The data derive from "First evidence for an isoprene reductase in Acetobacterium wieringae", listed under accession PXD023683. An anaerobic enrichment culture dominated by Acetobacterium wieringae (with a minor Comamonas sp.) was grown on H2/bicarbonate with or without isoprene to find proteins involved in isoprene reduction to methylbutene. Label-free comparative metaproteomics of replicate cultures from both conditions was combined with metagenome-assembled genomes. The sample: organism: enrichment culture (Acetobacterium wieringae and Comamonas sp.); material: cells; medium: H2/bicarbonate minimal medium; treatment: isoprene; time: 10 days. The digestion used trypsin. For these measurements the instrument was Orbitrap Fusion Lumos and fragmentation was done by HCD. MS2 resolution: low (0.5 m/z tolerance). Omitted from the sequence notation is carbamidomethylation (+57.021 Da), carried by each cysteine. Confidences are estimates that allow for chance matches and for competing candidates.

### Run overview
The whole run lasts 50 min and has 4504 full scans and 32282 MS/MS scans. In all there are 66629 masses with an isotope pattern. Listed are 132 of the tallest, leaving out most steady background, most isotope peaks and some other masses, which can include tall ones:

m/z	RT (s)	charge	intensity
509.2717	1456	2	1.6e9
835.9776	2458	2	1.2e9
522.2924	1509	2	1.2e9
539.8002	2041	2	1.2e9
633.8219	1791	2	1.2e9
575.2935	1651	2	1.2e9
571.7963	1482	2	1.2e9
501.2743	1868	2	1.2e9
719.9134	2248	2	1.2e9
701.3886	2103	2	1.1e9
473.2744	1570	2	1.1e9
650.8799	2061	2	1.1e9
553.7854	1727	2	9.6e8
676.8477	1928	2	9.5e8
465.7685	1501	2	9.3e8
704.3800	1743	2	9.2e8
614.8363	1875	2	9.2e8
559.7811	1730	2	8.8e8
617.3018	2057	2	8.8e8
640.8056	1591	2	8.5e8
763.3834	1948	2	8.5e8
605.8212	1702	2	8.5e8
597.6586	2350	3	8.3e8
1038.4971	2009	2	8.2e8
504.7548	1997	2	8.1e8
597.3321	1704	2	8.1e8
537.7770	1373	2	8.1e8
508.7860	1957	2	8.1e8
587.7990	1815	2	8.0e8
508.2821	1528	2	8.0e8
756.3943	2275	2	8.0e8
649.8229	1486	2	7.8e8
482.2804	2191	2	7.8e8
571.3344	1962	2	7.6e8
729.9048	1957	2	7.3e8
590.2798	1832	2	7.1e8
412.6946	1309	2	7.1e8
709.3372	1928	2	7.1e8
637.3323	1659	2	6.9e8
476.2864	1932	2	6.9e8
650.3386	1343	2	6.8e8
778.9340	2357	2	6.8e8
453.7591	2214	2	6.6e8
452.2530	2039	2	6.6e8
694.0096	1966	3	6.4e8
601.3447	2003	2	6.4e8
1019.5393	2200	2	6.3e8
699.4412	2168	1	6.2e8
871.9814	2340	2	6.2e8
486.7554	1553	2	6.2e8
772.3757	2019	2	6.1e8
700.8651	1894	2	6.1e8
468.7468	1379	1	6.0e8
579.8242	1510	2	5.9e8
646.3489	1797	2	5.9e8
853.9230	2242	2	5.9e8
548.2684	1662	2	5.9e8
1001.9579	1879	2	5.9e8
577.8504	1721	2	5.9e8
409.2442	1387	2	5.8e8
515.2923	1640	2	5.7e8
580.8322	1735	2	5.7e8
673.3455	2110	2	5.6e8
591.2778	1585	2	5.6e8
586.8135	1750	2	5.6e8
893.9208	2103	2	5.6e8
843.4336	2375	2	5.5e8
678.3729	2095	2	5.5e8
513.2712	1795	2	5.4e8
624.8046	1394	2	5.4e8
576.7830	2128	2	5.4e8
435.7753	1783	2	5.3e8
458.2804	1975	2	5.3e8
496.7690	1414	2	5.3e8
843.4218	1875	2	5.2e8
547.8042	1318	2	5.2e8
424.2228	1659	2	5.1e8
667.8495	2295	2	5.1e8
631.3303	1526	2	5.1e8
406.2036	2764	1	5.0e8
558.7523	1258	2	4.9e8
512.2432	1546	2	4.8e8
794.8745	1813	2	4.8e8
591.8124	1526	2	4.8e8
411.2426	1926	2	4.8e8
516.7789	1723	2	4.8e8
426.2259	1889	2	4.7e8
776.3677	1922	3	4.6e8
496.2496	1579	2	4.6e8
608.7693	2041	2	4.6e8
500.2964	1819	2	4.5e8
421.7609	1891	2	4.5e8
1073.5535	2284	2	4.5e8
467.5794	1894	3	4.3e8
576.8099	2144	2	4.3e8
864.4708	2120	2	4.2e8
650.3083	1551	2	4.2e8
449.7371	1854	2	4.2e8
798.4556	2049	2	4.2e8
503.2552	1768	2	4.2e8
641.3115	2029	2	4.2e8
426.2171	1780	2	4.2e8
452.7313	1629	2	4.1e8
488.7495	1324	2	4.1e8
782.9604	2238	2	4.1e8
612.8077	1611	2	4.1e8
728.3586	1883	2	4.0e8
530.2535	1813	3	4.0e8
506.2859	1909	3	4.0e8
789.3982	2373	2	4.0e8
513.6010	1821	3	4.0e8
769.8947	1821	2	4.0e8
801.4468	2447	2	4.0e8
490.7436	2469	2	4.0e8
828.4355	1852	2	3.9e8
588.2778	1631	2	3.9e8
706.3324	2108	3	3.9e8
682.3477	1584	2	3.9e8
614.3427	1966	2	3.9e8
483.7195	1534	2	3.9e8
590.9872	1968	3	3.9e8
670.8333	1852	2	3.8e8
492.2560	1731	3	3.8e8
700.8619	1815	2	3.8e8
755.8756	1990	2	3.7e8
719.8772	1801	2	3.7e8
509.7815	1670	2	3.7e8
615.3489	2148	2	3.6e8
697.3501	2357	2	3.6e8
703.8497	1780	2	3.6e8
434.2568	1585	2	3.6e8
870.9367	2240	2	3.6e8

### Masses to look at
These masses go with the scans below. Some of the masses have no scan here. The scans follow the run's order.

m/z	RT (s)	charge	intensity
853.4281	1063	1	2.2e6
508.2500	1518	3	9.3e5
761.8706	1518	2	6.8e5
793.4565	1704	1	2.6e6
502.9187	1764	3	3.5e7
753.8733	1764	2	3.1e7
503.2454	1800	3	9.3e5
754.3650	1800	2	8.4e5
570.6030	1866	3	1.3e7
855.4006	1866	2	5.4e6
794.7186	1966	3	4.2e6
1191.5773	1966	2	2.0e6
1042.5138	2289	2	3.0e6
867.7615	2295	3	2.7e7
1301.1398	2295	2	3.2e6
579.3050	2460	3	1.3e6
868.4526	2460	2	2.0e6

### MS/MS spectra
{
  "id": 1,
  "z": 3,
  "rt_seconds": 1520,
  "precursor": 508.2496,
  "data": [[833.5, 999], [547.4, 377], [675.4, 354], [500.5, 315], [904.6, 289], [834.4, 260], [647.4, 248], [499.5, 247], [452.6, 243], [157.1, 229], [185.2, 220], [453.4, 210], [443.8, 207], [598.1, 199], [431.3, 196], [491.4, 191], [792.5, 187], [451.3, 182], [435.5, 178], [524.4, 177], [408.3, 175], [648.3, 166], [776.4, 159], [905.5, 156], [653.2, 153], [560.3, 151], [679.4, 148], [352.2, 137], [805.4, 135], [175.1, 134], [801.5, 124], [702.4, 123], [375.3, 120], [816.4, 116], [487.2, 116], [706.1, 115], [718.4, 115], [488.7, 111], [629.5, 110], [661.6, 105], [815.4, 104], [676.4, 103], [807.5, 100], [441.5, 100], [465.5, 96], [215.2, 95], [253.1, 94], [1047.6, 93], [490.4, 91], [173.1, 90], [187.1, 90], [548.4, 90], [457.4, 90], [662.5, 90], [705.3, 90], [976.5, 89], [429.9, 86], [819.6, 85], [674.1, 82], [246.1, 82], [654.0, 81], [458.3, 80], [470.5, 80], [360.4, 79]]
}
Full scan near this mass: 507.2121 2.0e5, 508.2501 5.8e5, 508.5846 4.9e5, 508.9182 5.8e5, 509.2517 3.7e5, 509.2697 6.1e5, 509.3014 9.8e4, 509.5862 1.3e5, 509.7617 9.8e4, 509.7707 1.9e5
Suggested sequence: LSQM(ox)AAIMNEKDR, probability 99%
Interpreted peaks: 175.1 y1, 661.6 y5, 792.5 y6, 1047.6 y9, 524.4 y9²⁺, 598.1 y10²⁺, 173.1 a2, 488.7 y8²⁺ or b9²⁺, 547.4 y4 or b5, 976.5 y8 or b9

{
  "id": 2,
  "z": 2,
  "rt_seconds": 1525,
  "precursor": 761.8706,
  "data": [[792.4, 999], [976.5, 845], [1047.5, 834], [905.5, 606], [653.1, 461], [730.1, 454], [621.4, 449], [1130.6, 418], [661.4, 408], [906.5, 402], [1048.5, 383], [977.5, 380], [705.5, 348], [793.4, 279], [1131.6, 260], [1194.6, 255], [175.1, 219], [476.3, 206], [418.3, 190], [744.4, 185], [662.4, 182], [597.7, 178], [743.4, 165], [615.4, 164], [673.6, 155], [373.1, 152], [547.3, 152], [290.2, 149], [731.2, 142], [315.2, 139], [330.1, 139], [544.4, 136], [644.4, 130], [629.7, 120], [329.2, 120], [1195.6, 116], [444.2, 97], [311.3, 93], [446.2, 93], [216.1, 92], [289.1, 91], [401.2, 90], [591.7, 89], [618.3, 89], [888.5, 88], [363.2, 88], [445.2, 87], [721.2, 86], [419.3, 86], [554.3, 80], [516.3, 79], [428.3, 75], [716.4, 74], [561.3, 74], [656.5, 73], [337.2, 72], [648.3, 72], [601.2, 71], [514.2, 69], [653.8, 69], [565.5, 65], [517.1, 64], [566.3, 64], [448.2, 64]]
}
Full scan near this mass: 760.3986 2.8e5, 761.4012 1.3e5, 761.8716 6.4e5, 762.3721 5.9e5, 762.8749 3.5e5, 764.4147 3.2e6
The same neutral mass as scan 1, at another charge and at about the same time. Recurring here: that scan's y1, y5, y6 and y9.
Suggested sequence: LSQM(ox)AAIMNEKDR, probability 99%
Interpreted peaks: 175.1 y1, 290.2 y2, 418.3 y3, 661.4 y5, 792.4 y6, 905.5 y7, 976.5 y8, 1047.5 y9, 1194.6 y10, 705.5 y12²⁺, 329.2 b3, 476.3 b4, 618.3 b6, 401.2 y3-NH3, 644.4 y5-NH3, 888.5 y7-NH3, 311.3 b3-H2O, 601.2 b6-NH3, 448.2 a4, 547.3 b5 or y4, 662.4 y5 13C, 793.4 y6 13C, 906.5 y7 13C, 977.5 y8 13C, 1048.5 y9 13C, 1195.6 y10 13C

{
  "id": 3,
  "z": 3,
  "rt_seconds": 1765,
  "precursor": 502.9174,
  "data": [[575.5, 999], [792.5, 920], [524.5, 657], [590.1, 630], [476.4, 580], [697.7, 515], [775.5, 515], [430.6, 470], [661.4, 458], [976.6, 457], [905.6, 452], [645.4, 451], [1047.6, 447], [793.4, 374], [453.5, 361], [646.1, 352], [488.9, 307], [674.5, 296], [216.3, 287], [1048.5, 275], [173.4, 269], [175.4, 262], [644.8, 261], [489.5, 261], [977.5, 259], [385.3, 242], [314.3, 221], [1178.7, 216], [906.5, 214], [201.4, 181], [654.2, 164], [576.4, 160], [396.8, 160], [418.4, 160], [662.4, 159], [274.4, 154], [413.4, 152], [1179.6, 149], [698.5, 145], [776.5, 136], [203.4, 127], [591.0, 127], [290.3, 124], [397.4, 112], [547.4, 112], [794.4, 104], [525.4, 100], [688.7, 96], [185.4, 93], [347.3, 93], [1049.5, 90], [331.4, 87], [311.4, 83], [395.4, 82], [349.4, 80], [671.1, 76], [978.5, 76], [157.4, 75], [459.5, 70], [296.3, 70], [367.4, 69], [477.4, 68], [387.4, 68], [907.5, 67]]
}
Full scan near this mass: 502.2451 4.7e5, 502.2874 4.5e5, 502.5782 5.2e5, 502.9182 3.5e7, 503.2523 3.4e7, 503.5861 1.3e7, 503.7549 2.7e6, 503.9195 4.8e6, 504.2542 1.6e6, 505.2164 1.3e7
Compared with scan 2, the neutral mass is about 16.00 Da lighter. The peaks in common include scan 2's y2, y3, y5, y6, y7, y8 and y9. Moved by the same mass, divided by the ion's charge: that scan's y10 to 1178.7, y12²⁺ to 697.7.
Suggested sequence: LSQMAAIMNEKDR, probability 99%
Interpreted peaks: 290.3 y2, 418.4 y3, 547.4 y4, 274.4 y4²⁺, 661.4 y5, 331.4 y5²⁺, 792.5 y6, 396.8 y6²⁺, 905.6 y7, 453.5 y7²⁺, 976.6 y8, 488.9 y8²⁺, 1047.6 y9, 524.5 y9²⁺, 1178.7 y10, 590.1 y10²⁺, 654.2 y11²⁺, 697.7 y12²⁺, 349.4 b7-H2O²⁺, 662.4 y5 13C, 793.4 y6 13C, 906.5 y7 13C, 977.5 y8 13C, 1048.5 y9 13C, 1179.6 y10 13C

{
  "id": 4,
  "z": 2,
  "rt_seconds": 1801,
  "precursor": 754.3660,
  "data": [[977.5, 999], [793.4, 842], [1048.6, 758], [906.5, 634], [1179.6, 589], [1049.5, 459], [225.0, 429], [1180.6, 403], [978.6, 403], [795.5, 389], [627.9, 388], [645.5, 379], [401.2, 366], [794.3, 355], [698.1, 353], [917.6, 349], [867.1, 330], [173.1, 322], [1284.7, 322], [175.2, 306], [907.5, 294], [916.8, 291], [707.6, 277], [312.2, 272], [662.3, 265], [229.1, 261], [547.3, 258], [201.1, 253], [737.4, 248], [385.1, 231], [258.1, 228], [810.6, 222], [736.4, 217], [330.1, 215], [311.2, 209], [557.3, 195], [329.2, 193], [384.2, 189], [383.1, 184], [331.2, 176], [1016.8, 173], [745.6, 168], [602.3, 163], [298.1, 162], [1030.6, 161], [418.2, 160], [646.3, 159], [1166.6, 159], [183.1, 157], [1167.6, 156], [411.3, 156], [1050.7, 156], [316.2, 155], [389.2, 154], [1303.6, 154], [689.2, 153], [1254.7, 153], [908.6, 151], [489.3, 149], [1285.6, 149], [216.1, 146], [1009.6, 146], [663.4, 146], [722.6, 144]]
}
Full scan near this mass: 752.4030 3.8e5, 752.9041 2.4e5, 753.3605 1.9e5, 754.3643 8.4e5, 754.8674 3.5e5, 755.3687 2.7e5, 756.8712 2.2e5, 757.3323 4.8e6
Compared with scan 3, this peptide measures about 0.99 Da heavier. Shared peaks include scan 3's y3, y4, y8²⁺ and y12²⁺.
Suggested sequence: LSQMAAIMN(deam)EKDR, probability 98%
Interpreted peaks: 175.2 y1, 418.2 y3, 547.3 y4, 662.3 y5, 793.4 y6, 906.5 y7, 977.5 y8, 489.3 y8²⁺, 1048.6 y9, 1179.6 y10, 698.1 y12²⁺, 201.1 b2, 329.2 b3, 602.3 b6, 401.2 y3-NH3, 1030.6 y9-H2O, 183.1 b2-H2O, 311.2 b3-H2O, 312.2 b3-NH3, 173.1 a2, 745.6 precursor-H2O²⁺, 663.4 y5 13C, 794.3 y6 13C, 907.5 y7 13C, 978.6 y8 13C, 1049.5 y9 13C, 1180.6 y10 13C

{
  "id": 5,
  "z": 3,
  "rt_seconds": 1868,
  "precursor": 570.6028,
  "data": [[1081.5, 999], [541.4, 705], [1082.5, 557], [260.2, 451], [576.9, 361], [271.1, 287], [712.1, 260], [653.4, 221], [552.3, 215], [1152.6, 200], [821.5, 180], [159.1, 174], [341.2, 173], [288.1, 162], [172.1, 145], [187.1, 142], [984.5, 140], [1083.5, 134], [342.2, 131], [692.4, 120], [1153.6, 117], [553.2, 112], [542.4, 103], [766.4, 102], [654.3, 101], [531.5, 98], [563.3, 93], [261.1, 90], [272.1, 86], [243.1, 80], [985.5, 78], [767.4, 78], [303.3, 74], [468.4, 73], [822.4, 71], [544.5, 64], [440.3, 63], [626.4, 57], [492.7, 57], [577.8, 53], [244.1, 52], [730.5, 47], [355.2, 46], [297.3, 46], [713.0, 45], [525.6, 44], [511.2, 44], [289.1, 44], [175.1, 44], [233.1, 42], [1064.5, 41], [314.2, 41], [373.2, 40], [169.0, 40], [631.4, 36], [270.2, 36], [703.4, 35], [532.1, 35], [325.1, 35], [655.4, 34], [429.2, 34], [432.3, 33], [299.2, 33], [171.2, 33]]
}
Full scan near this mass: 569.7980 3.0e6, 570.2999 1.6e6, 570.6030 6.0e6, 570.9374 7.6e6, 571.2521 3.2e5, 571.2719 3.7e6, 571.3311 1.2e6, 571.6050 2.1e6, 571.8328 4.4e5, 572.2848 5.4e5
Suggested sequence: TWGNVAPYEEMEKR, probability 99%
Interpreted peaks: 175.1 y1, 303.3 y2, 432.3 y3, 563.3 y4, 692.4 y5, 821.5 y6, 984.5 y7, 1081.5 y8, 541.4 y8²⁺, 1152.6 y9, 576.9 y9²⁺, 626.4 y10²⁺, 712.1 y12²⁺, 288.1 b2, 1064.5 y8-NH3, 270.2 b2-H2O, 260.2 a2, 159.1 immonium W, 822.4 y6 13C, 985.5 y7 13C, 1082.5 y8 13C, 1153.6 y9 13C

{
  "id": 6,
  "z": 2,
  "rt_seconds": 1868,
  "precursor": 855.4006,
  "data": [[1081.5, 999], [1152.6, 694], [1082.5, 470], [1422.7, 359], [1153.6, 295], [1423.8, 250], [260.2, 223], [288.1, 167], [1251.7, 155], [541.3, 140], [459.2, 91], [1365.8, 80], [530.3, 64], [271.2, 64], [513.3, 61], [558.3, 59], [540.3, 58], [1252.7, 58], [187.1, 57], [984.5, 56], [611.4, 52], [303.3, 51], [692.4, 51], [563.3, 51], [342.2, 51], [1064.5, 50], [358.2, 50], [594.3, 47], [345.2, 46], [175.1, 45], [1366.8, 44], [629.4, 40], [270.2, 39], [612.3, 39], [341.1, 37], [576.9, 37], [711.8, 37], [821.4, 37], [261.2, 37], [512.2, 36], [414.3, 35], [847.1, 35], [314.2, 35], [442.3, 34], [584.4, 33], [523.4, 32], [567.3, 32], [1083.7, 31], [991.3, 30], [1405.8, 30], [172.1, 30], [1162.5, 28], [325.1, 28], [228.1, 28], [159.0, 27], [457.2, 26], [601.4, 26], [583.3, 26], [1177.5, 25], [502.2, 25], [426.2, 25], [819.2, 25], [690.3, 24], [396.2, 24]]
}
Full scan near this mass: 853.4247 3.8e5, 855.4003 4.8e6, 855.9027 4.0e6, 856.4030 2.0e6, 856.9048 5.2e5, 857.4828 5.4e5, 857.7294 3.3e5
Same neutral mass as scan 5, in a different charge state and at about the same time. Shared peaks include that scan's y2, y4, y5, y6, y7, y8, y9 and y9²⁺.
Suggested sequence: TWGNVAPYEEMEKR, probability 99%
Interpreted peaks: 175.1 y1, 303.3 y2, 563.3 y4, 692.4 y5, 821.4 y6, 984.5 y7, 1081.5 y8, 1152.6 y9, 576.9 y9²⁺, 1251.7 y10, 1365.8 y11, 1422.7 y12, 288.1 b2, 345.2 b3, 459.2 b4, 558.3 b5, 629.4 b6, 414.3 y3-H2O, 1064.5 y8-NH3, 1405.8 y12-NH3, 270.2 b2-H2O, 442.3 b4-NH3, 540.3 b5-H2O, 541.3 b5-NH3, 611.4 b6-H2O, 260.2 a2, 530.3 a5, 601.4 a6, 159.0 immonium W, 1082.5 y8 13C, 1153.6 y9 13C, 1252.7 y10 13C, 1366.8 y11 13C, 1423.8 y12 13C

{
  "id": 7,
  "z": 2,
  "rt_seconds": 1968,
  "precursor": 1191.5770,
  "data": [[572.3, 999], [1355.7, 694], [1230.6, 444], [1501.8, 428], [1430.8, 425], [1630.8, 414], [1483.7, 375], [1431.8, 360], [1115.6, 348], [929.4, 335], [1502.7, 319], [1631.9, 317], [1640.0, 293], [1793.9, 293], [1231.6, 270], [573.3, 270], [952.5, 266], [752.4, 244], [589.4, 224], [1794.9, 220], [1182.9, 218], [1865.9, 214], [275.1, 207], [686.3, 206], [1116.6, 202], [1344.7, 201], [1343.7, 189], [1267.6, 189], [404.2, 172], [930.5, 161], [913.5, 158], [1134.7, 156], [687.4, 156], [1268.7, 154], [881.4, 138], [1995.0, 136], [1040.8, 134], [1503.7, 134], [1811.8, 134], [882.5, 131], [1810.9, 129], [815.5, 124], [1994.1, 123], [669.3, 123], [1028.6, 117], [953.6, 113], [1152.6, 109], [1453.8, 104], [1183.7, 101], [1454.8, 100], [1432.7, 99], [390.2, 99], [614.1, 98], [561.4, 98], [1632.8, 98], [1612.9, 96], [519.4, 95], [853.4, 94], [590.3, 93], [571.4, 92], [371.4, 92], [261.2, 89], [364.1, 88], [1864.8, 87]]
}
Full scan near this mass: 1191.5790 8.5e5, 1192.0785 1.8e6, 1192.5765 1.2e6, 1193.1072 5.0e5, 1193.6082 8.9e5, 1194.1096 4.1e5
Suggested sequence: KFLEAYEASIDSVNENPAEGAK, probability 99%
Interpreted peaks: 275.1 y3, 404.2 y4, 572.3 y6, 686.3 y7, 815.5 y8, 929.4 y9, 1028.6 y10, 1115.6 y11, 1230.6 y12, 1343.7 y13, 1430.8 y14, 1501.8 y15, 1630.8 y16, 1793.9 y17, 1864.8 y18, 1994.1 y19, 589.4 b5, 752.4 b6, 881.4 b7, 952.5 b8, 1152.6 b10, 1267.6 b11, 1453.8 b13, 1810.9 b16, 669.3 y7-NH3, 371.4 b3-H2O, 571.4 b5-H2O, 1134.7 b10-H2O, 561.4 a5, 853.4 a7, 1182.9 precursor-H2O²⁺, 573.3 y6 13C, 590.3 b5 13C, 930.5 y9 13C, 953.6 b8 13C, 1116.6 y11 13C, 1231.6 y12 13C, 1268.7 b11 13C, 1431.8 y14 13C, 1454.8 b13 13C, 1502.7 y15 13C, 1631.9 y16 13C, 1794.9 y17 13C, 1811.8 b16 13C, 1995.0 y19 13C

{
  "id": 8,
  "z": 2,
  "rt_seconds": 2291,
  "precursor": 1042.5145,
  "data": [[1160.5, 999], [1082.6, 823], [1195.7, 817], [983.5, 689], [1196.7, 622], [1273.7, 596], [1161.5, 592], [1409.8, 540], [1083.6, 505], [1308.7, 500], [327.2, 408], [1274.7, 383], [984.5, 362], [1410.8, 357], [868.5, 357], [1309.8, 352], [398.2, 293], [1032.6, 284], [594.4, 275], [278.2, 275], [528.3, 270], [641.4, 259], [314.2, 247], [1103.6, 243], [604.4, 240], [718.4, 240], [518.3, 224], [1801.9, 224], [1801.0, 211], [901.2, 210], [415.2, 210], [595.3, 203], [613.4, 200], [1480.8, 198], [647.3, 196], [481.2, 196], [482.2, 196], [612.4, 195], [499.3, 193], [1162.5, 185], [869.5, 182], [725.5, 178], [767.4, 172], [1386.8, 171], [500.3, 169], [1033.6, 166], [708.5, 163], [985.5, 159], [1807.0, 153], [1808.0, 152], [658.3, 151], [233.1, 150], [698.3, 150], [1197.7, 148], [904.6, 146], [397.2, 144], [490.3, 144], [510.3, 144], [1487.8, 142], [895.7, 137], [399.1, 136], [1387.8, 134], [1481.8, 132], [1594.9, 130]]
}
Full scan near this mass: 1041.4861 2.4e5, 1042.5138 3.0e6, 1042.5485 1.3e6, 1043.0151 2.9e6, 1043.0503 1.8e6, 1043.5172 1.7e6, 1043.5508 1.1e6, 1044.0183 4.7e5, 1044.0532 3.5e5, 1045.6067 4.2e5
Suggested sequence: YNPDNATLLVDTYNTLEK, probability 99%
Interpreted peaks: 767.4 y6, 868.5 y7, 983.5 y8, 1082.6 y9, 1195.7 y10, 1308.7 y11, 1409.8 y12, 1480.8 y13, 1594.9 y14, 1807.0 y16, 278.2 b2, 658.3 b6-NH3, 647.3 a6, 490.3 y4 or b4, 604.4 y5 or b5, 869.5 y7 13C, 984.5 y8 13C, 1083.6 y9 13C, 1196.7 y10 13C, 1309.8 y11 13C, 1410.8 y12 13C, 1481.8 y13 13C, 1808.0 y16 13C

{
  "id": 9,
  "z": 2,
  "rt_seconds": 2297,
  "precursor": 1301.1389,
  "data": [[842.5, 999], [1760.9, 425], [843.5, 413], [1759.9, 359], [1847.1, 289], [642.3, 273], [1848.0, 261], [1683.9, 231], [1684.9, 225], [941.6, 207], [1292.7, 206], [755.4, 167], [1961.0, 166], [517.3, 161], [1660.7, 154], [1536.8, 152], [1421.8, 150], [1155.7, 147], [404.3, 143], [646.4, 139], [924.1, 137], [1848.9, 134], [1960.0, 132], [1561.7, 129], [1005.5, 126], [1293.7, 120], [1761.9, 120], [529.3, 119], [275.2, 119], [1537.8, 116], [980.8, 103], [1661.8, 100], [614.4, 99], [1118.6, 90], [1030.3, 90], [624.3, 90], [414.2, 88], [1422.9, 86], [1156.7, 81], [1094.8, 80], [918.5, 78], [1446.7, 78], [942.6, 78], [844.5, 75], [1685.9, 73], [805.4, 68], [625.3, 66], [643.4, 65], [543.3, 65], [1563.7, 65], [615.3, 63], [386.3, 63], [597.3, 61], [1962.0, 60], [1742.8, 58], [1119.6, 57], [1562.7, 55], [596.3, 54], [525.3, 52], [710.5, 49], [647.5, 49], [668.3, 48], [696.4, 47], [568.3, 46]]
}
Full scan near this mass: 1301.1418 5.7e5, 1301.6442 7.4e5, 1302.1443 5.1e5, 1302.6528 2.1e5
Suggested sequence: LGGADEVIYFDEHDVVPVEIEGAK, probability 99%
Interpreted peaks: 275.2 y3, 404.3 y4, 517.3 y5, 646.4 y6, 842.5 y8, 941.6 y9, 1155.7 y11, 1292.7 y12, 1421.8 y13, 1536.8 y14, 1683.9 y15, 1847.1 y16, 924.1 y16²⁺, 1960.0 y17, 980.8 y17²⁺, 1030.3 y18²⁺, 1094.8 y19²⁺, 414.2 b5, 543.3 b6, 642.3 b7, 755.4 b8, 918.5 b9, 1446.7 b13, 1561.7 b14, 1660.7 b15, 1759.9 b16, 525.3 b6-H2O, 624.3 b7-H2O, 1742.8 b16-NH3, 614.4 a7, 643.4 b7 13C, 647.5 y6 13C, 843.5 y8 13C, 942.6 y9 13C, 1156.7 y11 13C, 1293.7 y12 13C, 1422.9 y13 13C, 1537.8 y14 13C, 1562.7 b14 13C, 1661.8 b15 13C, 1684.9 y15 13C, 1760.9 b16 13C, 1848.0 y16 13C, 1961.0 y17 13C

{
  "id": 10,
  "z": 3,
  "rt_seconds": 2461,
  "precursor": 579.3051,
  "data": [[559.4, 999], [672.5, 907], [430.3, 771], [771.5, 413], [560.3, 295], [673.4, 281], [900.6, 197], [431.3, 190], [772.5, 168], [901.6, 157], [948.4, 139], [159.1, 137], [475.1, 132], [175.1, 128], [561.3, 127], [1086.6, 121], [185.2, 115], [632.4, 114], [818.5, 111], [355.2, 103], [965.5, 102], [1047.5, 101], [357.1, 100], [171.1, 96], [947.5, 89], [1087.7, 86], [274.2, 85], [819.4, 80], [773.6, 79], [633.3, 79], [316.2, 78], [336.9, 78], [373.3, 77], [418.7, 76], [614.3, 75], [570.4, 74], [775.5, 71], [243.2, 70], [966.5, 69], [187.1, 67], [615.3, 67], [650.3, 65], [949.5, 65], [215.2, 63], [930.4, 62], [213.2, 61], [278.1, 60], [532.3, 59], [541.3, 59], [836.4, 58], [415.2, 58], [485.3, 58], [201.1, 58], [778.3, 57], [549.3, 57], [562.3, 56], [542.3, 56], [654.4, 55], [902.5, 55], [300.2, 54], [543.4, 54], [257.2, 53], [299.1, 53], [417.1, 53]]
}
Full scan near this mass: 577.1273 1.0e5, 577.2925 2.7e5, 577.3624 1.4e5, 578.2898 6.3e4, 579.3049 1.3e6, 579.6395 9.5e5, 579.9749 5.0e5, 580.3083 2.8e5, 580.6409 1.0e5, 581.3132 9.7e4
Suggested sequence: AVYNTTWEVLEGVVR, probability 99%
Interpreted peaks: 175.1 y1, 274.2 y2, 373.3 y3, 187.1 y3²⁺, 430.3 y4, 559.4 y5, 672.5 y6, 336.9 y6²⁺, 771.5 y7, 900.6 y8, 1086.6 y9, 171.1 b2, 549.3 b5, 650.3 b6, 836.4 b7, 418.7 b7²⁺, 965.5 b8, 257.2 y2-NH3, 541.3 y5-H2O, 316.2 b3-H2O, 632.4 b6-H2O, 818.5 b7-H2O, 947.5 b8-H2O, 948.4 b8-NH3, 1047.5 b9-NH3, 159.1 immonium W, 431.3 y4 13C, 560.3 y5 13C, 673.4 y6 13C, 772.5 y7 13C, 949.5 b8-NH3 13C, 966.5 b8 13C, 1087.7 y9 13C

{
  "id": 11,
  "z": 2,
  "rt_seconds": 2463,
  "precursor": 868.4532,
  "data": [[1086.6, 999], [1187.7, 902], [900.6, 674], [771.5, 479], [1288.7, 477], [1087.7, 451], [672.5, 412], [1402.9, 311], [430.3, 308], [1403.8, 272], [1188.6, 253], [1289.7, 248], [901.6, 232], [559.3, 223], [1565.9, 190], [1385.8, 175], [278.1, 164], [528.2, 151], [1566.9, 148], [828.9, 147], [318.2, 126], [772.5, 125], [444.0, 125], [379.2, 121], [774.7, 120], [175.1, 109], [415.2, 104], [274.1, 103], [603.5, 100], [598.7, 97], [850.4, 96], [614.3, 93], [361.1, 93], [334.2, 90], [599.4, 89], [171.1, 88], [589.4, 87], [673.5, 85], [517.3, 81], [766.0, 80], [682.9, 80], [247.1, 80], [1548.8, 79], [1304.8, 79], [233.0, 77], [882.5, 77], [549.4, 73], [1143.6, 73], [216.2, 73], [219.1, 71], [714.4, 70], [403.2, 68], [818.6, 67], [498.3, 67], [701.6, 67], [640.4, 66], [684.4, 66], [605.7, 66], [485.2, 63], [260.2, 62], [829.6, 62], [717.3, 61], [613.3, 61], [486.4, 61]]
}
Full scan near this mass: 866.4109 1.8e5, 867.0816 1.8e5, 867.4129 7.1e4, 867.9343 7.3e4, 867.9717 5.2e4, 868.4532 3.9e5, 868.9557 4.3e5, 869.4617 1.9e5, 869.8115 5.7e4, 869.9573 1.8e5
Same neutral mass as scan 10, at another charge and at about the same time. Recurring here: scan 10's y1, y2, y4, y5, y6, y7, y8 and y9.
Suggested sequence: AVYNTTWEVLEGVVR, probability 99%
Interpreted peaks: 175.1 y1, 274.1 y2, 430.3 y4, 559.3 y5, 672.5 y6, 771.5 y7, 900.6 y8, 1086.6 y9, 1187.7 y10, 1288.7 y11, 1402.9 y12, 1565.9 y13, 171.1 b2, 334.2 b3, 549.4 b5, 882.5 y8-H2O, 1385.8 y12-NH3, 1548.8 y13-NH3, 774.7 y13-H2O²⁺, 818.6 b7-H2O, 673.5 y6 13C, 772.5 y7 13C, 901.6 y8 13C, 1087.7 y9 13C, 1188.6 y10 13C, 1289.7 y11 13C, 1403.8 y12 13C, 1566.9 y13 13C

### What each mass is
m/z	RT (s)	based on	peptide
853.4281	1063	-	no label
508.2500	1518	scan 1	LSQM(ox)AAIMNEKDR
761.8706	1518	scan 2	LSQM(ox)AAIMNEKDR
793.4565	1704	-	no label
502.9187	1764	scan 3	LSQMAAIMNEKDR
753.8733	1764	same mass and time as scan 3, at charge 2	LSQMAAIMNEKDR
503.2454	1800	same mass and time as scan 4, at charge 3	LSQMAAIMN(deam)EKDR
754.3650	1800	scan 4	LSQMAAIMN(deam)EKDR
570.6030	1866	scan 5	TWGNVAPYEEMEKR
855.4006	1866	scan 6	TWGNVAPYEEMEKR
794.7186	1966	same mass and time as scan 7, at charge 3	KFLEAYEASIDSVNENPAEGAK
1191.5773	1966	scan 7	KFLEAYEASIDSVNENPAEGAK
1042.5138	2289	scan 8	YNPDNATLLVDTYNTLEK
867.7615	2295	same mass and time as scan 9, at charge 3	LGGADEVIYFDEHDVVPVEIEGAK
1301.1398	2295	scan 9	LGGADEVIYFDEHDVVPVEIEGAK
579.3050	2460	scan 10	AVYNTTWEVLEGVVR
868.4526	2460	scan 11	AVYNTTWEVLEGVVR